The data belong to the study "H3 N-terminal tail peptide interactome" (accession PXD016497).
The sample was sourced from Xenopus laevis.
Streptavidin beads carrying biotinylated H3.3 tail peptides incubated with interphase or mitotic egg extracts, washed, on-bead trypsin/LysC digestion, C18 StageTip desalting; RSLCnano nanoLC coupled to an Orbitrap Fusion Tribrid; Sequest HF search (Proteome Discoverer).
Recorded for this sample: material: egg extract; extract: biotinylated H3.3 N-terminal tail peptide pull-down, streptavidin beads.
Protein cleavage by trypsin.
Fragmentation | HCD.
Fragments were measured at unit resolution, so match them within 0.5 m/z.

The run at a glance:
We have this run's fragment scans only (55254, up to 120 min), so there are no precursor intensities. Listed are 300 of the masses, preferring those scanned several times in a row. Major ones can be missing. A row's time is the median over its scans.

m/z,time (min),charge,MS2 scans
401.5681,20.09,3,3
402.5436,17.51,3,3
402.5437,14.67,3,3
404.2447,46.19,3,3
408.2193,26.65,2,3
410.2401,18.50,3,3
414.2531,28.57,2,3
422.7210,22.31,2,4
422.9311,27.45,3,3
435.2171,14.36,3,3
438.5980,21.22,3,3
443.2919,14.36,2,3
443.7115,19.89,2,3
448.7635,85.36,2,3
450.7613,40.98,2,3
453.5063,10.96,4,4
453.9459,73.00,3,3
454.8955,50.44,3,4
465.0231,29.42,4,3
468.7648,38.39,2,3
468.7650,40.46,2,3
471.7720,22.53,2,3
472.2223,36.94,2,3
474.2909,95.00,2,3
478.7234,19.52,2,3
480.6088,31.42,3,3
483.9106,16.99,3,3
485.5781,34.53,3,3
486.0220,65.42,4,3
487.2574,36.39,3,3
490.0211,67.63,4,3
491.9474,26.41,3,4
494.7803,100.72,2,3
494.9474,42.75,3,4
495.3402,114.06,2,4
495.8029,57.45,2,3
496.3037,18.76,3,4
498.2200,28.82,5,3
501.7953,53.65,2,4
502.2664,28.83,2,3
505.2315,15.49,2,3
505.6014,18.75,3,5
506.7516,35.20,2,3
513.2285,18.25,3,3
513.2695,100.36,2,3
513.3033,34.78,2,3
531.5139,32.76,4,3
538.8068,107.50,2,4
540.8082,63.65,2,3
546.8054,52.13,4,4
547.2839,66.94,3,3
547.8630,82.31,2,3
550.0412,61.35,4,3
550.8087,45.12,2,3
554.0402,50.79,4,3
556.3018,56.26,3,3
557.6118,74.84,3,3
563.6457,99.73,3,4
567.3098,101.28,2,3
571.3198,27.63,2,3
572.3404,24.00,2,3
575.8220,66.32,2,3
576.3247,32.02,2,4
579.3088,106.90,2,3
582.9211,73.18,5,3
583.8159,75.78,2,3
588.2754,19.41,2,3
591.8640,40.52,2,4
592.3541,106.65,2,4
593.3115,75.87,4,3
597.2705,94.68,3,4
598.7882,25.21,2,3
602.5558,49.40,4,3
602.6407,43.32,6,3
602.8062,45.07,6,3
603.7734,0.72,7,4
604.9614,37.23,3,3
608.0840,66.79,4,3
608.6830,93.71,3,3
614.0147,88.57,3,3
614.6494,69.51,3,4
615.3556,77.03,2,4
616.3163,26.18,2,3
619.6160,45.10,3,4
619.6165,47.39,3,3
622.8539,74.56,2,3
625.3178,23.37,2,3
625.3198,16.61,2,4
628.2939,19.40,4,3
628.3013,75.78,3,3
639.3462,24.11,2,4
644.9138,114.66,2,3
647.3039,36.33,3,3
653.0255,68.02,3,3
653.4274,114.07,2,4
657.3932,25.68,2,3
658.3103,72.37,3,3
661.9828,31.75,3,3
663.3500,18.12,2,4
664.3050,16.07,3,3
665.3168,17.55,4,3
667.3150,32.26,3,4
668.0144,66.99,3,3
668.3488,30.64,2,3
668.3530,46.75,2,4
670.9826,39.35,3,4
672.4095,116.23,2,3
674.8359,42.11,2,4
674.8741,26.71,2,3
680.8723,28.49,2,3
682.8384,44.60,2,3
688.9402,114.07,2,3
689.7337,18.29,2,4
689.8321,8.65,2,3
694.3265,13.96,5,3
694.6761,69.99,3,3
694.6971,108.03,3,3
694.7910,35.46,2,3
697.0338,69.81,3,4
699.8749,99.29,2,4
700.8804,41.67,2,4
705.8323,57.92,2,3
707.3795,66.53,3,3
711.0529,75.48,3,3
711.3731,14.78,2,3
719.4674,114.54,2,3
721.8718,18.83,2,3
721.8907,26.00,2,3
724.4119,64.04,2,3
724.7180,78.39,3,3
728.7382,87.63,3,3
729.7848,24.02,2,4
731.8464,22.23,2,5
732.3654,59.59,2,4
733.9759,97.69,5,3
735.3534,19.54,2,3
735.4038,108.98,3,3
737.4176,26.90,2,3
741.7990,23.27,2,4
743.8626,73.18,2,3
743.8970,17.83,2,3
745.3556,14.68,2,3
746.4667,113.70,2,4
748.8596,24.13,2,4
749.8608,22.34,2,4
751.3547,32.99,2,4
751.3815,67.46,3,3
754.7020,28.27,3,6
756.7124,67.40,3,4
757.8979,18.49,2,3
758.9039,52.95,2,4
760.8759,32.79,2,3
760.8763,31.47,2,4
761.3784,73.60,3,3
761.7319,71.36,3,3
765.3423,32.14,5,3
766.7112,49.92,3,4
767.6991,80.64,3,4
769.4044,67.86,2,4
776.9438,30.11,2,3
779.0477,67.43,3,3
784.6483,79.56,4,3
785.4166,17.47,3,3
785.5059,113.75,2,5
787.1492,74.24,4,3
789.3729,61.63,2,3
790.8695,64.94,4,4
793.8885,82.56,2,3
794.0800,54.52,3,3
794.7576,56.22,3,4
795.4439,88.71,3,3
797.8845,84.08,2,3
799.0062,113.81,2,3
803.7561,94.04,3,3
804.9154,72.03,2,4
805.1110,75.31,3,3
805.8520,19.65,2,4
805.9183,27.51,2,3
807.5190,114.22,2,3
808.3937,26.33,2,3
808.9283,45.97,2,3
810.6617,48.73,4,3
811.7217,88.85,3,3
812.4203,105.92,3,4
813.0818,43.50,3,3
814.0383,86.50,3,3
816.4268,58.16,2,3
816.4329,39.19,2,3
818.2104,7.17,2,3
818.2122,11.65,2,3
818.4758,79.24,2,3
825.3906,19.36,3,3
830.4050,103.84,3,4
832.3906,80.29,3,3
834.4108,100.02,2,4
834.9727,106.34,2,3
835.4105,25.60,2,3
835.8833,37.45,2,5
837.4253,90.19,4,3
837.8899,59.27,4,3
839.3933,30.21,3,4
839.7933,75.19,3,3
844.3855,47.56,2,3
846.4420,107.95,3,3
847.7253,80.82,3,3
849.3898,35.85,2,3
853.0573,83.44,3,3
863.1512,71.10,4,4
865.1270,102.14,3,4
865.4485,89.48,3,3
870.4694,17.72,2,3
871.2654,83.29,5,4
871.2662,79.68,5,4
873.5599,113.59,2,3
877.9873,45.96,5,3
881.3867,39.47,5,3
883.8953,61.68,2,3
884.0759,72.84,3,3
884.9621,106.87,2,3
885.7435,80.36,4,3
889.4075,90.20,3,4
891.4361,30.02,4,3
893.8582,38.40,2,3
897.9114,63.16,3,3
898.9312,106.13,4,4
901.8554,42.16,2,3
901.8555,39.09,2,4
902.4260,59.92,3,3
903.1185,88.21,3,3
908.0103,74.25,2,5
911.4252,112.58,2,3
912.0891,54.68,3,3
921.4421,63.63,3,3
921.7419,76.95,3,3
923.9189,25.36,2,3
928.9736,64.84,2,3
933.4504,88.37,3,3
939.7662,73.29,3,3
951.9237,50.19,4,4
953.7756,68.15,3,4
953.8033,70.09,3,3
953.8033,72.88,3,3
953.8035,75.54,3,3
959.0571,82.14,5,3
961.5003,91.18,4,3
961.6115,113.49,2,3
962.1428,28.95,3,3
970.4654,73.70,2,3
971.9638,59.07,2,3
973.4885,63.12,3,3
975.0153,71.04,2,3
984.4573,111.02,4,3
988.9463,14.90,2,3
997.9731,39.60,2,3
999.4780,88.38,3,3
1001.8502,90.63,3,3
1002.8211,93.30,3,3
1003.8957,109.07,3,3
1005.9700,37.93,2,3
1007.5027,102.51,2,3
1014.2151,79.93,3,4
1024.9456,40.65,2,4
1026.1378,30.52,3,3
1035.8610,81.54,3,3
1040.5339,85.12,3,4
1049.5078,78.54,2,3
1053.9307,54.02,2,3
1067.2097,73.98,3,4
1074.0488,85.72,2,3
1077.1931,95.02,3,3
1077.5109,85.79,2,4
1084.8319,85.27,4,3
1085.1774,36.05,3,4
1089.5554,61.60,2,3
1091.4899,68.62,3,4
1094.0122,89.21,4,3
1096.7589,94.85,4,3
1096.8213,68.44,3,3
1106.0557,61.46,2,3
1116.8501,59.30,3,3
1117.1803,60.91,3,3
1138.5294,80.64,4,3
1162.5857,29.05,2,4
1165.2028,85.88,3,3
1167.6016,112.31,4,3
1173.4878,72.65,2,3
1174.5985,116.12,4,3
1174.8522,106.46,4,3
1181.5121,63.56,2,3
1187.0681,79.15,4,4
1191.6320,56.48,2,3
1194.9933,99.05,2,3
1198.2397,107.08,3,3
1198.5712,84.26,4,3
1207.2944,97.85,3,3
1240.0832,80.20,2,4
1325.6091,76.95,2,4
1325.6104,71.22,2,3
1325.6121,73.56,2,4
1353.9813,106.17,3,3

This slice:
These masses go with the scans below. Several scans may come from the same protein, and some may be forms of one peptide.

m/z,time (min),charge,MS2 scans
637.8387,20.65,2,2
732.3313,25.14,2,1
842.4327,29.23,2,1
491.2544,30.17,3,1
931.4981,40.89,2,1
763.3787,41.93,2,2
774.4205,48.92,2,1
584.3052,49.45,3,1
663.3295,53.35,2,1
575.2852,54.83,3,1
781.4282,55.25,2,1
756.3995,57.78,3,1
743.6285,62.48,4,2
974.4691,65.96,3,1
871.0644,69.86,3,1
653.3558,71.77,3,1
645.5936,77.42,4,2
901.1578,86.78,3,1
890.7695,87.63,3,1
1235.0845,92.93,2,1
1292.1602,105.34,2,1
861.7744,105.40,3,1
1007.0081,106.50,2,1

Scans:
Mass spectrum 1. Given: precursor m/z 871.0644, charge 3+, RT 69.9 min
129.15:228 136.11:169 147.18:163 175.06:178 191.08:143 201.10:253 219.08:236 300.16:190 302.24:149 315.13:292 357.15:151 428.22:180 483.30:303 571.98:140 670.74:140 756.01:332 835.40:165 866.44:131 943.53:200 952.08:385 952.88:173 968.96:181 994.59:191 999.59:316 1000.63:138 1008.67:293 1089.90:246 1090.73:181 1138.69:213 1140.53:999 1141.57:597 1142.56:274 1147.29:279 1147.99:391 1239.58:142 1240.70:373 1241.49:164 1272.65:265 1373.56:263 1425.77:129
Match: MSVDYISFSAHTDYQQTSEFVR
Confidence: 99%
From: Cleavage and polyadenylation specificity factor subunit 3 (cpsf3.L, Q5XGZ1)
Ions assigned:
175.06: y1
866.44: y7
994.59: y8
1272.65: y10
1373.56: y11
756.01: y12²⁺
952.08: y16²⁺
1008.67: y17²⁺
1089.90: y18²⁺
1147.99: y19²⁺
1240.70: y21²⁺
219.08: b2
943.53: b8
670.74: b12²⁺
1140.53: y9-NH3
999.59: y17-H2O²⁺
1138.69: y19-H2O²⁺
201.10: b2-H2O
300.16: b3-H2O
191.08: a2
136.11: imm Y
1141.57: y9-NH3 iso1

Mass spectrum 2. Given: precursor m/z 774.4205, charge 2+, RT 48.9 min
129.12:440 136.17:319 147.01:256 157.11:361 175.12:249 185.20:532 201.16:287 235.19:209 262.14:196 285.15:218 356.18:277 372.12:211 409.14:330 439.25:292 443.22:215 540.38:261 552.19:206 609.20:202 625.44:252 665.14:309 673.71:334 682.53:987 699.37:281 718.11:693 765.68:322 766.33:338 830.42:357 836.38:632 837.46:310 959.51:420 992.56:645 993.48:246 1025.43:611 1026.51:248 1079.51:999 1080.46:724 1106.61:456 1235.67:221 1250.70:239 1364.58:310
Match: IANGLSGVHFIYTR
Confidence: 99%
From: a variant or close relative of Heterogeneous nuclear ribonucleoprotein H1 L homeolog (hnrnph1.L, Q6DD57)
Ions assigned:
175.12: y1
439.25: y3
552.19: y4
699.37: y5
836.38: y6
992.56: y8
1079.51: y9
540.38: y9²⁺
625.44: y11²⁺
682.53: y12²⁺
718.11: y13²⁺
185.20: b2
356.18: b4
157.11: a2 or y1-H2O
765.68: parent-H2O²⁺
136.17: imm Y
837.46: y6 iso1
993.48: y8 iso1
1080.46: y9 iso1

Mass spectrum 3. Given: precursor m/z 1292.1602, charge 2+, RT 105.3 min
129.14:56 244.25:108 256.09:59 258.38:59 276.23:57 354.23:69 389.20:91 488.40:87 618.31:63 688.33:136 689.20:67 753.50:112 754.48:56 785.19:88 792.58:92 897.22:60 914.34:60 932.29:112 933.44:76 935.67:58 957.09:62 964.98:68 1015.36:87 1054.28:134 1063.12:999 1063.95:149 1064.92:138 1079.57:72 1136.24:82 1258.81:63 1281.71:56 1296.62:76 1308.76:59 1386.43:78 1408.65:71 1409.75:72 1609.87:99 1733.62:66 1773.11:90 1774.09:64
Match: VGESSPPSAYTVTDLVEYSIVIEK
Confidence: 90%
From: Dolichyl-diphosphooligosaccharide--protein glycosyltransferase 48 kDa subunit (ddost, Q6GNR9)
Ions assigned:
276.23: y2
389.20: y3
488.40: y4
688.33: y6
1079.57: y9
1408.65: y12
1258.81: b13-H2O
689.20: y6 iso1
1409.75: y12 iso1

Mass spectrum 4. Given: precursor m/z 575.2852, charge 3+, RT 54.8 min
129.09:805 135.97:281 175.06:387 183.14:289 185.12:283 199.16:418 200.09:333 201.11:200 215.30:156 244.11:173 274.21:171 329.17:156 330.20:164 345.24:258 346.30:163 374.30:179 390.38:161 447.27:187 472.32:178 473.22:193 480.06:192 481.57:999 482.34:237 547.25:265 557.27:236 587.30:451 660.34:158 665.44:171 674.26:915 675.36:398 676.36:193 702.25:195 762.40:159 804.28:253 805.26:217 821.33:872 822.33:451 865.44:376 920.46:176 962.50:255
Match: AQEEFAAGVFSNQAVR
Confidence: 99%
From: Secretory carrier-associated membrane protein (scamp3.L, Q6DDF8)
Ions assigned:
175.06: y1
274.21: y2
345.24: y3
473.22: y4
587.30: y5
674.26: y6
821.33: y7
920.46: y8
329.17: b3
374.30: b7²⁺
804.28: b8
675.36: y6 iso1
822.33: y7 iso1

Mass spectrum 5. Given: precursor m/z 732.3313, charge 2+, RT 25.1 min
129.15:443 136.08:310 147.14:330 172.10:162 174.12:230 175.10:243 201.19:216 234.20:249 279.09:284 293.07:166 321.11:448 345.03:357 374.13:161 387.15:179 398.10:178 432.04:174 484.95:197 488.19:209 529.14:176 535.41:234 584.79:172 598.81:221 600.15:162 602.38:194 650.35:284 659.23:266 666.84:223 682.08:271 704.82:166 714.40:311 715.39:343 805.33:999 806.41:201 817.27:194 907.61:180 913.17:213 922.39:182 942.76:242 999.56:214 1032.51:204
Match: (+42.01)-MNGSNIGNNTSNAK
Confidence: 90%
From: Polyadenylate-binding protein-interacting protein 2B (XELAEV_18008780mg, A0A974HZY9)
Ions assigned:
147.14: y1
805.33: y8
1032.51: y10
174.12: b1
345.03: b3
432.04: b4
659.23: b6
129.15: y1-H2O
201.19: y2-NH3
529.14: b5-NH3
806.41: y8 iso1

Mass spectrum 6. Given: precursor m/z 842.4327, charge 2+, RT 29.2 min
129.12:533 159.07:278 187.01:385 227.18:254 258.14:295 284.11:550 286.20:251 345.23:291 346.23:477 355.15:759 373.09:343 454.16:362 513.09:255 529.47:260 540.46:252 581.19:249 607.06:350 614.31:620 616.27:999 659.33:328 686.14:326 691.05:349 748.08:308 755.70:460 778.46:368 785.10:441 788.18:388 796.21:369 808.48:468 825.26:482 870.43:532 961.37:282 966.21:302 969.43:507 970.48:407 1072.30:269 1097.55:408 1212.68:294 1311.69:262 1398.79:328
Match: DAVSVDKVLETNEHK
Confidence: 99%
From: Heterogeneous nuclear ribonucleoprotein D-like-A (hnrnpdl-a, Q7ZX83)
Ions assigned:
284.11: y2
870.43: y7
969.43: y8
1097.55: y9
1212.68: y10
607.06: y10²⁺
1311.69: y11
1398.79: y12
785.10: y14²⁺
187.01: b2
286.20: b3
373.09: b4
129.12: y1-H2O
540.46: y9-H2O²⁺
355.15: b4-H2O
454.16: b5-H2O
159.07: a2
258.14: a3
345.23: a4

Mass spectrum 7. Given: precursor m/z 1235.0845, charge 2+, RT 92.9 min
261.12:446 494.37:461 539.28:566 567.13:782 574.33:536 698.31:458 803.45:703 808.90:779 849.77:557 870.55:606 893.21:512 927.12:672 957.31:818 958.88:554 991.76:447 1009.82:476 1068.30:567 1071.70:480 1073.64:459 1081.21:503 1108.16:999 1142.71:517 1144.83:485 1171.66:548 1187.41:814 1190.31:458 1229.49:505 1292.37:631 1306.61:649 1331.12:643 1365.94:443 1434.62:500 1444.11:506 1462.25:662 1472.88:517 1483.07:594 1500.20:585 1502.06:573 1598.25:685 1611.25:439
Match: (-17.03)-QVIDQMVIDEELVGDGHNYSPK
Confidence: 60%
From: Proteasome subunit beta type-4 (psmb4, P28024), if the peptide is right
Ions assigned:
494.37: y4
567.13: b5
698.31: b6
1073.64: y10 or y19²⁺

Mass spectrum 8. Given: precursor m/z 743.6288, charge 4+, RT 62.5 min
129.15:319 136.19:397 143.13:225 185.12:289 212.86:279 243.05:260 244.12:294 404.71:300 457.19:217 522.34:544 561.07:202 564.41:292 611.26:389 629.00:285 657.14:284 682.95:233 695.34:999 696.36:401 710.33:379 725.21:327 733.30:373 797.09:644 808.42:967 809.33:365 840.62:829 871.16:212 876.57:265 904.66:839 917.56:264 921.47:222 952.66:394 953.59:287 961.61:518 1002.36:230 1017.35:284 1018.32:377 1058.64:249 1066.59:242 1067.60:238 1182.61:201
Match: HEIALMLLENGASPDAKDNLESTPLHR
Confidence: 99%
From: 26S proteasome non-ATPase regulatory subunit 10 (XELAEV_18042144mg, A0A974C393)
Ions assigned:
522.34: y4
710.33: y6
952.66: y8
1066.59: y9
797.09: y14²⁺
840.62: y15²⁺
561.07: y15³⁺
904.66: y17²⁺
961.61: y18²⁺
564.41: b5
695.34: b6
808.42: b7
404.71: b7²⁺
921.47: b8
611.26: b11²⁺
696.36: b6 iso1
809.33: b7 iso1

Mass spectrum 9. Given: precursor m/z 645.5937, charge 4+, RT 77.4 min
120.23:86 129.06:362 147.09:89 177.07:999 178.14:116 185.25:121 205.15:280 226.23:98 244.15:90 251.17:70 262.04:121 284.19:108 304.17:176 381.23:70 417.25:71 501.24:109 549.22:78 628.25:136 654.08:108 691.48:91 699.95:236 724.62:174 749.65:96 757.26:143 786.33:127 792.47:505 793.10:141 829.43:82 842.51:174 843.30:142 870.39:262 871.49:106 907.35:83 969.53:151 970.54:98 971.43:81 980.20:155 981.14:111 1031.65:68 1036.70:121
Compared with scan 6, the neutral mass is about 895.49 Da heavier. Recurring here: scan 6's y2, y7 and y8.
Match: GFGFVLFKDAVSVDKVLETNEHK
Confidence: 99%
From: Heterogeneous nuclear ribonucleoprotein D-like-A (hnrnpdl-a, Q7ZX83)
Ions assigned:
147.09: y1
284.19: y2
628.25: y5
757.26: y6
870.39: y7
969.53: y8
549.22: y9²⁺
699.95: y12²⁺
749.65: y13²⁺
842.51: y15²⁺
980.20: y17²⁺
1036.70: y18²⁺
724.62: y19³⁺
792.47: y21³⁺
205.15: b2
262.04: b3
129.06: y1-H2O
244.15: b3-H2O
177.07: a2
381.23: a4
871.49: y7 iso1
970.54: y8 iso1

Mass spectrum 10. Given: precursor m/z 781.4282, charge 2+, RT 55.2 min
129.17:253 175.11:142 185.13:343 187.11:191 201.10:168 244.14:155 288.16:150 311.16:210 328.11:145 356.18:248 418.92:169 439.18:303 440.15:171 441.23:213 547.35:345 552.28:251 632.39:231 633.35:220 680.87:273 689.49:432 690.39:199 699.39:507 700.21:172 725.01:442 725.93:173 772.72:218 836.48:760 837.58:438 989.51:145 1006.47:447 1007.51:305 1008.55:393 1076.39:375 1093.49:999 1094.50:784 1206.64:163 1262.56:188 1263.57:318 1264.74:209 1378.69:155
Match: IANGLSGIHFIYTR
Confidence: 99%
From: Heterogeneous nuclear ribonucleoprotein H1 L homeolog (hnrnph1.L, Q6DD57)
Ions assigned:
175.11: y1
439.18: y3
552.28: y4
699.39: y5
836.48: y6
1006.47: y8
1093.49: y9
547.35: y9²⁺
1206.64: y10
1263.57: y11
632.39: y11²⁺
689.49: y12²⁺
725.01: y13²⁺
185.13: b2
356.18: b4
989.51: y8-NH3
328.11: a4
441.23: a5
772.72: parent-H2O²⁺
700.21: y5 iso1
837.58: y6 iso1
1007.51: y8 iso1
1094.50: y9 iso1
1264.74: y11 iso1

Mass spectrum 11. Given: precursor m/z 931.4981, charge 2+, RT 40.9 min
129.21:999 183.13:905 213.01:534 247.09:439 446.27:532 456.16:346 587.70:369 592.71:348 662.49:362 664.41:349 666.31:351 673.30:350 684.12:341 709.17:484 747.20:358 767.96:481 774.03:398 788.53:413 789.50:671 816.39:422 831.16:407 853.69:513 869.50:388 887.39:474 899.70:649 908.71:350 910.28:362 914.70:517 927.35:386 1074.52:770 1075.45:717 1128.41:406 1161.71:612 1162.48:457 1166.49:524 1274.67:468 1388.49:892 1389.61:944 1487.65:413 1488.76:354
Match: KVFVGGLSPETTEEQIK
Confidence: 99%
From: Heterogeneous nuclear ribonucleoprotein D-like-A (hnrnpdl-a, Q7ZX83) (or a close relative)
Ions assigned:
747.20: y6
1074.52: y9
1161.71: y10
1274.67: y11
666.31: y12²⁺
1388.49: y13
1487.65: y14
788.53: b8
1389.61: y13 iso1
1488.76: y14 iso1

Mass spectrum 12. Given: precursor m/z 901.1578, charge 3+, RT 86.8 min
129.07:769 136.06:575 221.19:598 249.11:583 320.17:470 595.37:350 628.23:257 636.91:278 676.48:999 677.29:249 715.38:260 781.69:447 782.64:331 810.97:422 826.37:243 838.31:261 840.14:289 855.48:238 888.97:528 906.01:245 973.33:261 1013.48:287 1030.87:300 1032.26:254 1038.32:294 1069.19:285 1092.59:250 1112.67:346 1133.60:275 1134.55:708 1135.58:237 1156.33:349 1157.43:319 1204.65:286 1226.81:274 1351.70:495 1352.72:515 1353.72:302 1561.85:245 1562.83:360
Match: TFAASYGTDLLPIPGQKDIQPSLIR
Confidence: 90%
From: LOC414586 protein (LOC414586, Q6NTJ6)
Ions assigned:
826.37: y7
628.23: y11²⁺
1351.70: y12
676.48: y12²⁺
1561.85: y14
781.69: y14²⁺
838.31: y15²⁺
1030.87: y19²⁺
1112.67: y20²⁺
1156.33: y21²⁺
249.11: b2
320.17: b3
715.38: b14-H2O²⁺
221.19: a2
136.06: imm Y
1352.72: y12 iso1

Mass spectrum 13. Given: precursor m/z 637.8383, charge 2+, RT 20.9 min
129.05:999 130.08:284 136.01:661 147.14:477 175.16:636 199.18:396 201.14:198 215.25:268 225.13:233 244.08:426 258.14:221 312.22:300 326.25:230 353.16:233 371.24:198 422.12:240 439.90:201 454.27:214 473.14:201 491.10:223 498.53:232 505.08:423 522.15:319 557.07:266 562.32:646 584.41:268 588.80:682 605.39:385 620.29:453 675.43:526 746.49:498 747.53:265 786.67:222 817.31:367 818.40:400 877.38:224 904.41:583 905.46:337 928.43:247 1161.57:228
Match: ELQSAALGGTATR
Confidence: 99%
From: Secretory carrier-associated membrane protein (scamp3.L, Q6DDF8)
Ions assigned:
175.16: y1
505.08: y5
562.32: y6
675.43: y7
746.49: y8
817.31: y9
904.41: y10
371.24: b3
928.43: b10
258.14: y2-H2O
225.13: b2-H2O
353.16: b3-H2O
215.25: a2
747.53: y8 iso1
905.46: y10 iso1

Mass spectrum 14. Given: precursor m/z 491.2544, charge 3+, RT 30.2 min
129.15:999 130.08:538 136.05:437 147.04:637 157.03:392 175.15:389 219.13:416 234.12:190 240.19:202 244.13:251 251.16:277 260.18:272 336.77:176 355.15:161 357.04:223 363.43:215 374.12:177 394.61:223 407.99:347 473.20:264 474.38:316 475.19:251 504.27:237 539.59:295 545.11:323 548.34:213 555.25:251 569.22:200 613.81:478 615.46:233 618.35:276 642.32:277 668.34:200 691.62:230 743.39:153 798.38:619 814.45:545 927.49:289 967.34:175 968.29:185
Match: GMGNNALAQHAFIK
Confidence: 99%
From: Tetratricopeptide repeat protein 37 (ttc37, Q6DFB8)
Ions assigned:
147.04: y1
260.18: y2
615.46: y5
743.39: y6
814.45: y7
407.99: y7²⁺
927.49: y8
613.81: y11²⁺
642.32: y12²⁺
474.38: b5
545.11: b6
129.15: y1-H2O

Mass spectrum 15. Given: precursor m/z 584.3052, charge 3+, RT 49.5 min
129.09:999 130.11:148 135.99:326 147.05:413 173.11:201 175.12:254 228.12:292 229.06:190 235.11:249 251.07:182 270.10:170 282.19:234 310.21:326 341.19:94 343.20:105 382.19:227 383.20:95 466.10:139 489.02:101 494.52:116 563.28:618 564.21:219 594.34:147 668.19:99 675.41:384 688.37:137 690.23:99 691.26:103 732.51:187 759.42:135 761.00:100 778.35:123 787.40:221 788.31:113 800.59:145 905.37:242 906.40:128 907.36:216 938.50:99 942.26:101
Match: SSLNPDAKEFVPGVKY
Confidence: 99%
From: Polyadenylate-binding protein-interacting protein 2B (XELAEV_18008780mg, A0A974HZY9)
Ions assigned:
310.21: y2
466.10: y4
563.28: y5
282.19: y5²⁺
938.50: y8
675.41: y12²⁺
732.51: y13²⁺
175.12: b2
942.26: b9
270.10: b3-H2O
668.19: b7-NH3
147.05: a2
135.99: imm Y
564.21: y5 iso1

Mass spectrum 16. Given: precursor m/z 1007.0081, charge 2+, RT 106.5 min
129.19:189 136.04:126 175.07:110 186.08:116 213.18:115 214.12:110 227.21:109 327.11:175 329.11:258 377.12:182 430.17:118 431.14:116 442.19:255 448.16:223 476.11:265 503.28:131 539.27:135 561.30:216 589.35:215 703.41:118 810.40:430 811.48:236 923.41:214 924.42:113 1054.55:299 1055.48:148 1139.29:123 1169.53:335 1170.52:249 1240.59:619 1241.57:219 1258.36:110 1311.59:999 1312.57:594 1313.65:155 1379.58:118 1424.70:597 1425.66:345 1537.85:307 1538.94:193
Match: FDGGVIIAADMLGSYGSLAR
Confidence: 99%
From: Proteasome subunit beta type-4 (psmb4, P28024)
Ions assigned:
175.07: y1
503.28: y5
810.40: y8
923.41: y9
1054.55: y10
1169.53: y11
1240.59: y12
1311.59: y13
1424.70: y14
1537.85: y15
377.12: b4
476.11: b5
589.35: b6
448.16: a5
561.30: a6
136.04: imm Y
811.48: y8 iso1
924.42: y9 iso1
1055.48: y10 iso1
1170.52: y11 iso1
1241.57: y12 iso1
1312.57: y13 iso1
1425.66: y14 iso1
1538.94: y15 iso1

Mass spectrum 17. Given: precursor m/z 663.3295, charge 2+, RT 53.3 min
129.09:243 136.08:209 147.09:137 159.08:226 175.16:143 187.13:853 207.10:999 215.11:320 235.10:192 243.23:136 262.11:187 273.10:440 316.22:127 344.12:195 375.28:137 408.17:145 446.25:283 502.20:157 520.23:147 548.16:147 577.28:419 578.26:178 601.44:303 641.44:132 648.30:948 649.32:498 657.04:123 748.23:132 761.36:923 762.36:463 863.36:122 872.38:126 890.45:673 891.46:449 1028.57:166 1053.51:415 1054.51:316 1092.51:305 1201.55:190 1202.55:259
Match: TGNYELAMALSR
Confidence: 99%
From: Dolichyl-diphosphooligosaccharide--protein glycosyltransferase 48 kDa subunit (ddost, Q6GNR9)
Ions assigned:
175.16: y1
262.11: y2
375.28: y3
446.25: y4
577.28: y5
648.30: y6
761.36: y7
890.45: y8
1053.51: y9
159.08: b2
273.10: b3
872.38: y8-H2O
548.16: b5-NH3
863.36: b8-NH3
408.17: a4
136.08: imm Y
578.26: y5 iso1
649.32: y6 iso1
762.36: y7 iso1
891.46: y8 iso1
1054.51: y9 iso1

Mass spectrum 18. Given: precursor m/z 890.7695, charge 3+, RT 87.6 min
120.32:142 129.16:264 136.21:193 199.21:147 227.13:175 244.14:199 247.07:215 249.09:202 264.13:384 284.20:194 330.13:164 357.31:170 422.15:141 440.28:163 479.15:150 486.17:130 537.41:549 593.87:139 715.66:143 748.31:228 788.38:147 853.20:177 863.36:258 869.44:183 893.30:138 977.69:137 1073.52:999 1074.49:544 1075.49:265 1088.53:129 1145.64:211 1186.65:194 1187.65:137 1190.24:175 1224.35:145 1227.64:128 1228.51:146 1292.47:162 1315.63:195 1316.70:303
Match: QYFGGFGEIENIELPIDTKTNER
Confidence: 90%
From: Heterogeneous nuclear ribonucleoprotein D-like-A (hnrnpdl-a, Q7ZX83)
Ions assigned:
748.31: y6
863.36: y7
1073.52: y9
537.41: y9²⁺
1186.65: y10
593.87: y10²⁺
1315.63: y11
893.30: y15²⁺
1088.53: y19²⁺
1190.24: y21²⁺
422.15: b3-NH3
479.15: b4-NH3
264.13: a2
1074.49: y9 iso1
1187.65: y10 iso1

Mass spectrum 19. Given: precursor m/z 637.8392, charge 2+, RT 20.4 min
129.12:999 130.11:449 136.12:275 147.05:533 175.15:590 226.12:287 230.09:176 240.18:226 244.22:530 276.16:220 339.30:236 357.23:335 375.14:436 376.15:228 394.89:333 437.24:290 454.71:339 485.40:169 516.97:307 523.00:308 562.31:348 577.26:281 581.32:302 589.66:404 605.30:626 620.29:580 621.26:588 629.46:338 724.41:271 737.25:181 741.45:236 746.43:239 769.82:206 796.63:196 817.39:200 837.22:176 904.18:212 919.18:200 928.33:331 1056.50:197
The same precursor as scan 13. The peaks in common include that scan's b10, y1, y6, y8 and y9.
Match: ELQSAALGGTATR
Confidence: 98%
From: Secretory carrier-associated membrane protein (scamp3.L, Q6DDF8)
Ions assigned:
175.15: y1
276.16: y2
562.31: y6
746.43: y8
817.39: y9
516.97: y11²⁺
928.33: b10

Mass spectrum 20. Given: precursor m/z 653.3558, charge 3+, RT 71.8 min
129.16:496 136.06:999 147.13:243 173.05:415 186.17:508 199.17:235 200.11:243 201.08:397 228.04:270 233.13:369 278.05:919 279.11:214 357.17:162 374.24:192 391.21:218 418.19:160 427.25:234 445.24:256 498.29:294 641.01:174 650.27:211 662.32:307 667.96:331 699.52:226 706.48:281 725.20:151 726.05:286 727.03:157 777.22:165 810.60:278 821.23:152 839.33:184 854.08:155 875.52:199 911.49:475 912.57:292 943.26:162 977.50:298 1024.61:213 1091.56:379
Match: YNIVQMNAITAAHLALSK
Confidence: 90%
From: Tetratricopeptide repeat protein 37 (ttc37, Q6DFB8)
Ions assigned:
147.13: y1
418.19: y4
810.60: y8
911.49: y9
1024.61: y10
278.05: b2
391.21: b3
129.16: y1-H2O
726.05: y14-H2O²⁺
374.24: b3-NH3
854.08: b16-H2O²⁺
136.06: imm Y
912.57: y9 iso1

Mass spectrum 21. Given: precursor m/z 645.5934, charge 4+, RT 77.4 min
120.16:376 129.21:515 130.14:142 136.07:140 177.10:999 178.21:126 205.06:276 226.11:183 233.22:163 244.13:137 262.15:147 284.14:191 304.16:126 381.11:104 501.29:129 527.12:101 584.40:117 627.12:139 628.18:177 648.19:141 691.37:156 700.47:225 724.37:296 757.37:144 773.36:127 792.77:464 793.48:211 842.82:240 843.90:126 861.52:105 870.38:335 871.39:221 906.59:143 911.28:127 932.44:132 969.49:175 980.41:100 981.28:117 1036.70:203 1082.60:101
Same precursor as scan 9 and at about the same time. Recurring here: that scan's y6, y7, y8, y15²⁺, y17²⁺, y18²⁺, y19³⁺ and y21³⁺.
Match: GFGFVLFKDAVSVDKVLETNEHK
Confidence: 99%
From: Heterogeneous nuclear ribonucleoprotein D-like-A (hnrnpdl-a, Q7ZX83)
Ions assigned:
284.14: y2
527.12: y4
628.18: y5
757.37: y6
870.38: y7
969.49: y8
842.82: y15²⁺
906.59: y16²⁺
980.41: y17²⁺
1036.70: y18²⁺
724.37: y19³⁺
792.77: y21³⁺
205.06: b2
262.15: b3
1082.60: b10
129.21: y1-H2O
244.13: b3-H2O
177.10: a2
120.16: imm F
871.39: y7 iso1

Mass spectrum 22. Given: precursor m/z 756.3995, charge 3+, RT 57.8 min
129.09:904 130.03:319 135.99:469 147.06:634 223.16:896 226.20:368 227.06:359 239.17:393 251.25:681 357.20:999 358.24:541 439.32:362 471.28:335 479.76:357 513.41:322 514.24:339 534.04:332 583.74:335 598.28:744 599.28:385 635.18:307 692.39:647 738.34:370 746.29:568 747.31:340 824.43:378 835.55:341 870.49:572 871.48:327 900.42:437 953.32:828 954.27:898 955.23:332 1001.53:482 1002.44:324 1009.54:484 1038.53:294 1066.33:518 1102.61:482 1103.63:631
Match: HIMSEPEEIVTMSGQKLPLK
Confidence: 99%
From: Cleavage and polyadenylation specificity factor subunit 3 (cpsf3.L, Q5XGZ1)
Ions assigned:
147.06: y1
357.20: y3
870.49: y8
1001.53: y9
1102.61: y10
900.42: y16²⁺
251.25: b2
824.43: b7
953.32: b8
583.74: b10²⁺
129.09: y1-H2O
223.16: a2
1038.53: a9
598.28: b5 or y5
835.55: y15²⁺ or b15²⁺
871.48: y8 iso1
1002.44: y9 iso1

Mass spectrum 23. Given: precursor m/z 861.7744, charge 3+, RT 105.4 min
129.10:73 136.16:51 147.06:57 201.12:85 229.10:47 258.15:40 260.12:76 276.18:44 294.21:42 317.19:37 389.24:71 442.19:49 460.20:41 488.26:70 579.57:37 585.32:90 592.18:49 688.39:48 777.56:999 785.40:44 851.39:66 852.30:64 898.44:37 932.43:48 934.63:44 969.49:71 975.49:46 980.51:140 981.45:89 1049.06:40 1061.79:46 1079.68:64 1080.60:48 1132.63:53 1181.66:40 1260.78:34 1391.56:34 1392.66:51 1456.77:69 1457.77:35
The same neutral mass as scan 3, at another charge and at about the same time. Shared peaks include that scan's y2, y3, y4, y6 and y9.
Match: VGESSPPSAYTVTDLVEYSIVIEK
Confidence: 90%
From: Dolichyl-diphosphooligosaccharide--protein glycosyltransferase 48 kDa subunit (ddost, Q6GNR9)
Ions assigned:
147.06: y1
276.18: y2
389.24: y3
488.26: y4
688.39: y6
851.39: y7
980.51: y8
1079.68: y9
460.20: b5
975.49: b10
1391.56: b14
442.19: b5-H2O
136.16: imm Y
981.45: y8 iso1
1080.60: y9 iso1

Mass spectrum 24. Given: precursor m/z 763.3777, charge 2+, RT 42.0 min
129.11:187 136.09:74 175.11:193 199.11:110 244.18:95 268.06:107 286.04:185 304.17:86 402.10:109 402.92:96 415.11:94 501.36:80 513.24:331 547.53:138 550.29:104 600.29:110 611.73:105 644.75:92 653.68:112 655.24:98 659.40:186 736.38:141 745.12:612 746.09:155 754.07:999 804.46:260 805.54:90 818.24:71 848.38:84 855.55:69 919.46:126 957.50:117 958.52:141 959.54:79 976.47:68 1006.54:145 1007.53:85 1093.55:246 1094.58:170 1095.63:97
Match: (+42.01)-SSSESSDGFVVKVR
Confidence: 99%
From: Heterogeneous nuclear ribonucleoprotein H1 L homeolog (hnrnph1.L, Q6DD57)
Ions assigned:
175.11: y1
402.10: y3
501.36: y4
600.29: y5
804.46: y7
919.46: y8
1006.54: y9
1093.55: y10
547.53: y10²⁺
611.73: y11²⁺
655.24: y12²⁺
304.17: b3
199.11: b2-H2O
286.04: b3-H2O
415.11: b4-H2O
754.07: parent-H2O²⁺
805.54: y7 iso1
1007.53: y9 iso1
1094.58: y10 iso1

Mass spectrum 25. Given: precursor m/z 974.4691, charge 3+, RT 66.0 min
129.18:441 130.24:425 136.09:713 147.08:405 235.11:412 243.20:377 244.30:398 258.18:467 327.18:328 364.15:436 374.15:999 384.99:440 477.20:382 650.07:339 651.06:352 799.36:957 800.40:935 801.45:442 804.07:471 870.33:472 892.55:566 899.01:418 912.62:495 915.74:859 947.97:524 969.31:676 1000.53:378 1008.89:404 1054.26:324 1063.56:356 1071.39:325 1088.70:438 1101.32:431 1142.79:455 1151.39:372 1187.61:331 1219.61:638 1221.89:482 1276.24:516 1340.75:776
Match: YAEALVSCDQAINGATQDNSAPQTVVQK
Confidence: 90%
From: a variant or close relative of Tetratricopeptide repeat protein 37 (ttc37, Q6DFB8)
Ions assigned:
147.08: y1
374.15: y3
799.36: y7
870.33: y8
1071.39: y10
1187.61: y23²⁺
235.11: b2
364.15: b3
1151.39: b11
136.09: imm Y

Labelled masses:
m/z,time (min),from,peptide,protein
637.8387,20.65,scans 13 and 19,ELQSAALGGTATR,scamp3.L
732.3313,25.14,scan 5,(+42.01)-MNGSNIGNNTSNAK,Polyadenylate-binding protein-interacting protein 2B (A0A974HZY9)
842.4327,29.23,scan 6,DAVSVDKVLETNEHK,hnrnpdl-a
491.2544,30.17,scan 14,GMGNNALAQHAFIK,ttc37
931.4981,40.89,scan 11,KVFVGGLSPETTEEQIK,hnrnpdl-a (or a close relative)
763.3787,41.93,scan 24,(+42.01)-SSSESSDGFVVKVR,hnrnph1.L
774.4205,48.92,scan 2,IANGLSGVHFIYTR,a variant or close relative of hnrnph1.L
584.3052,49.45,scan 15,SSLNPDAKEFVPGVKY,Polyadenylate-binding protein-interacting protein 2B (A0A974HZY9)
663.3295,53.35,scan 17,TGNYELAMALSR,ddost
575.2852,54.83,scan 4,AQEEFAAGVFSNQAVR,scamp3.L
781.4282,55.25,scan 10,IANGLSGIHFIYTR,hnrnph1.L
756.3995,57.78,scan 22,HIMSEPEEIVTMSGQKLPLK,cpsf3.L
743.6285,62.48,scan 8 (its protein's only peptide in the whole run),HEIALMLLENGASPDAKDNLESTPLHR,26S proteasome non-ATPase regulatory subunit 10 (A0A974C393) (rests on one peptide)
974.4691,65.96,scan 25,YAEALVSCDQAINGATQDNSAPQTVVQK,a variant or close relative of ttc37
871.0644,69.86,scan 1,MSVDYISFSAHTDYQQTSEFVR,cpsf3.L
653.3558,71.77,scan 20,YNIVQMNAITAAHLALSK,ttc37
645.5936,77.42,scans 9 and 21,GFGFVLFKDAVSVDKVLETNEHK,hnrnpdl-a
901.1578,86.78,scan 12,TFAASYGTDLLPIPGQKDIQPSLIR,LOC414586 protein (Q6NTJ6)
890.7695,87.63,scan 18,QYFGGFGEIENIELPIDTKTNER,hnrnpdl-a
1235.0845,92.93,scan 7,(-17.03)-QVIDQMVIDEELVGDGHNYSPK (uncertain),"psmb4, if the peptide is right"
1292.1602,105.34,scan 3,VGESSPPSAYTVTDLVEYSIVIEK,ddost
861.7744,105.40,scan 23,VGESSPPSAYTVTDLVEYSIVIEK,ddost
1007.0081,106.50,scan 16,FDGGVIIAADMLGSYGSLAR,psmb4

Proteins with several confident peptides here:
- Scans 1 and 22: 2 peptides of Cleavage and polyadenylation specificity factor subunit 3 (cpsf3.L, Q5XGZ1). These scans cover residues 373-414 of its 692 residues.
- Scans 2, 10 and 24: 3 peptides of Heterogeneous nuclear ribonucleoprotein H1 L homeolog (hnrnph1.L, Q6DD57) or of its close relatives.
- Scans 3, 17 and 23: 2 peptides of Dolichyl-diphosphooligosaccharide--protein glycosyltransferase 48 kDa subunit (ddost, Q6GNR9). These scans cover residues 268-279 and 298-321 of its 438 residues.
- Scans 4, 13 and 19: 2 peptides of Secretory carrier-associated membrane protein (scamp3.L, Q6DDF8). These scans cover residues 120-132 and 316-331 of its 348 residues.
- Scans 5 and 15: 2 peptides of Polyadenylate-binding protein-interacting protein 2B (XELAEV_18008780mg, A0A974HZY9). These scans cover residues 2-15 and 110-125 of its 125 residues.
- Scans 6, 9, 11, 18 and 21: 4 peptides of Heterogeneous nuclear ribonucleoprotein D-like-A (hnrnpdl-a, Q7ZX83). These scans cover residues 68-90 and 112-151 of its 293 residues. 1 of the peptides could also come from a close relative.
- Scans 14, 20 and 25: 3 peptides of Tetratricopeptide repeat protein 37 (ttc37, Q6DFB8) or of its close relatives.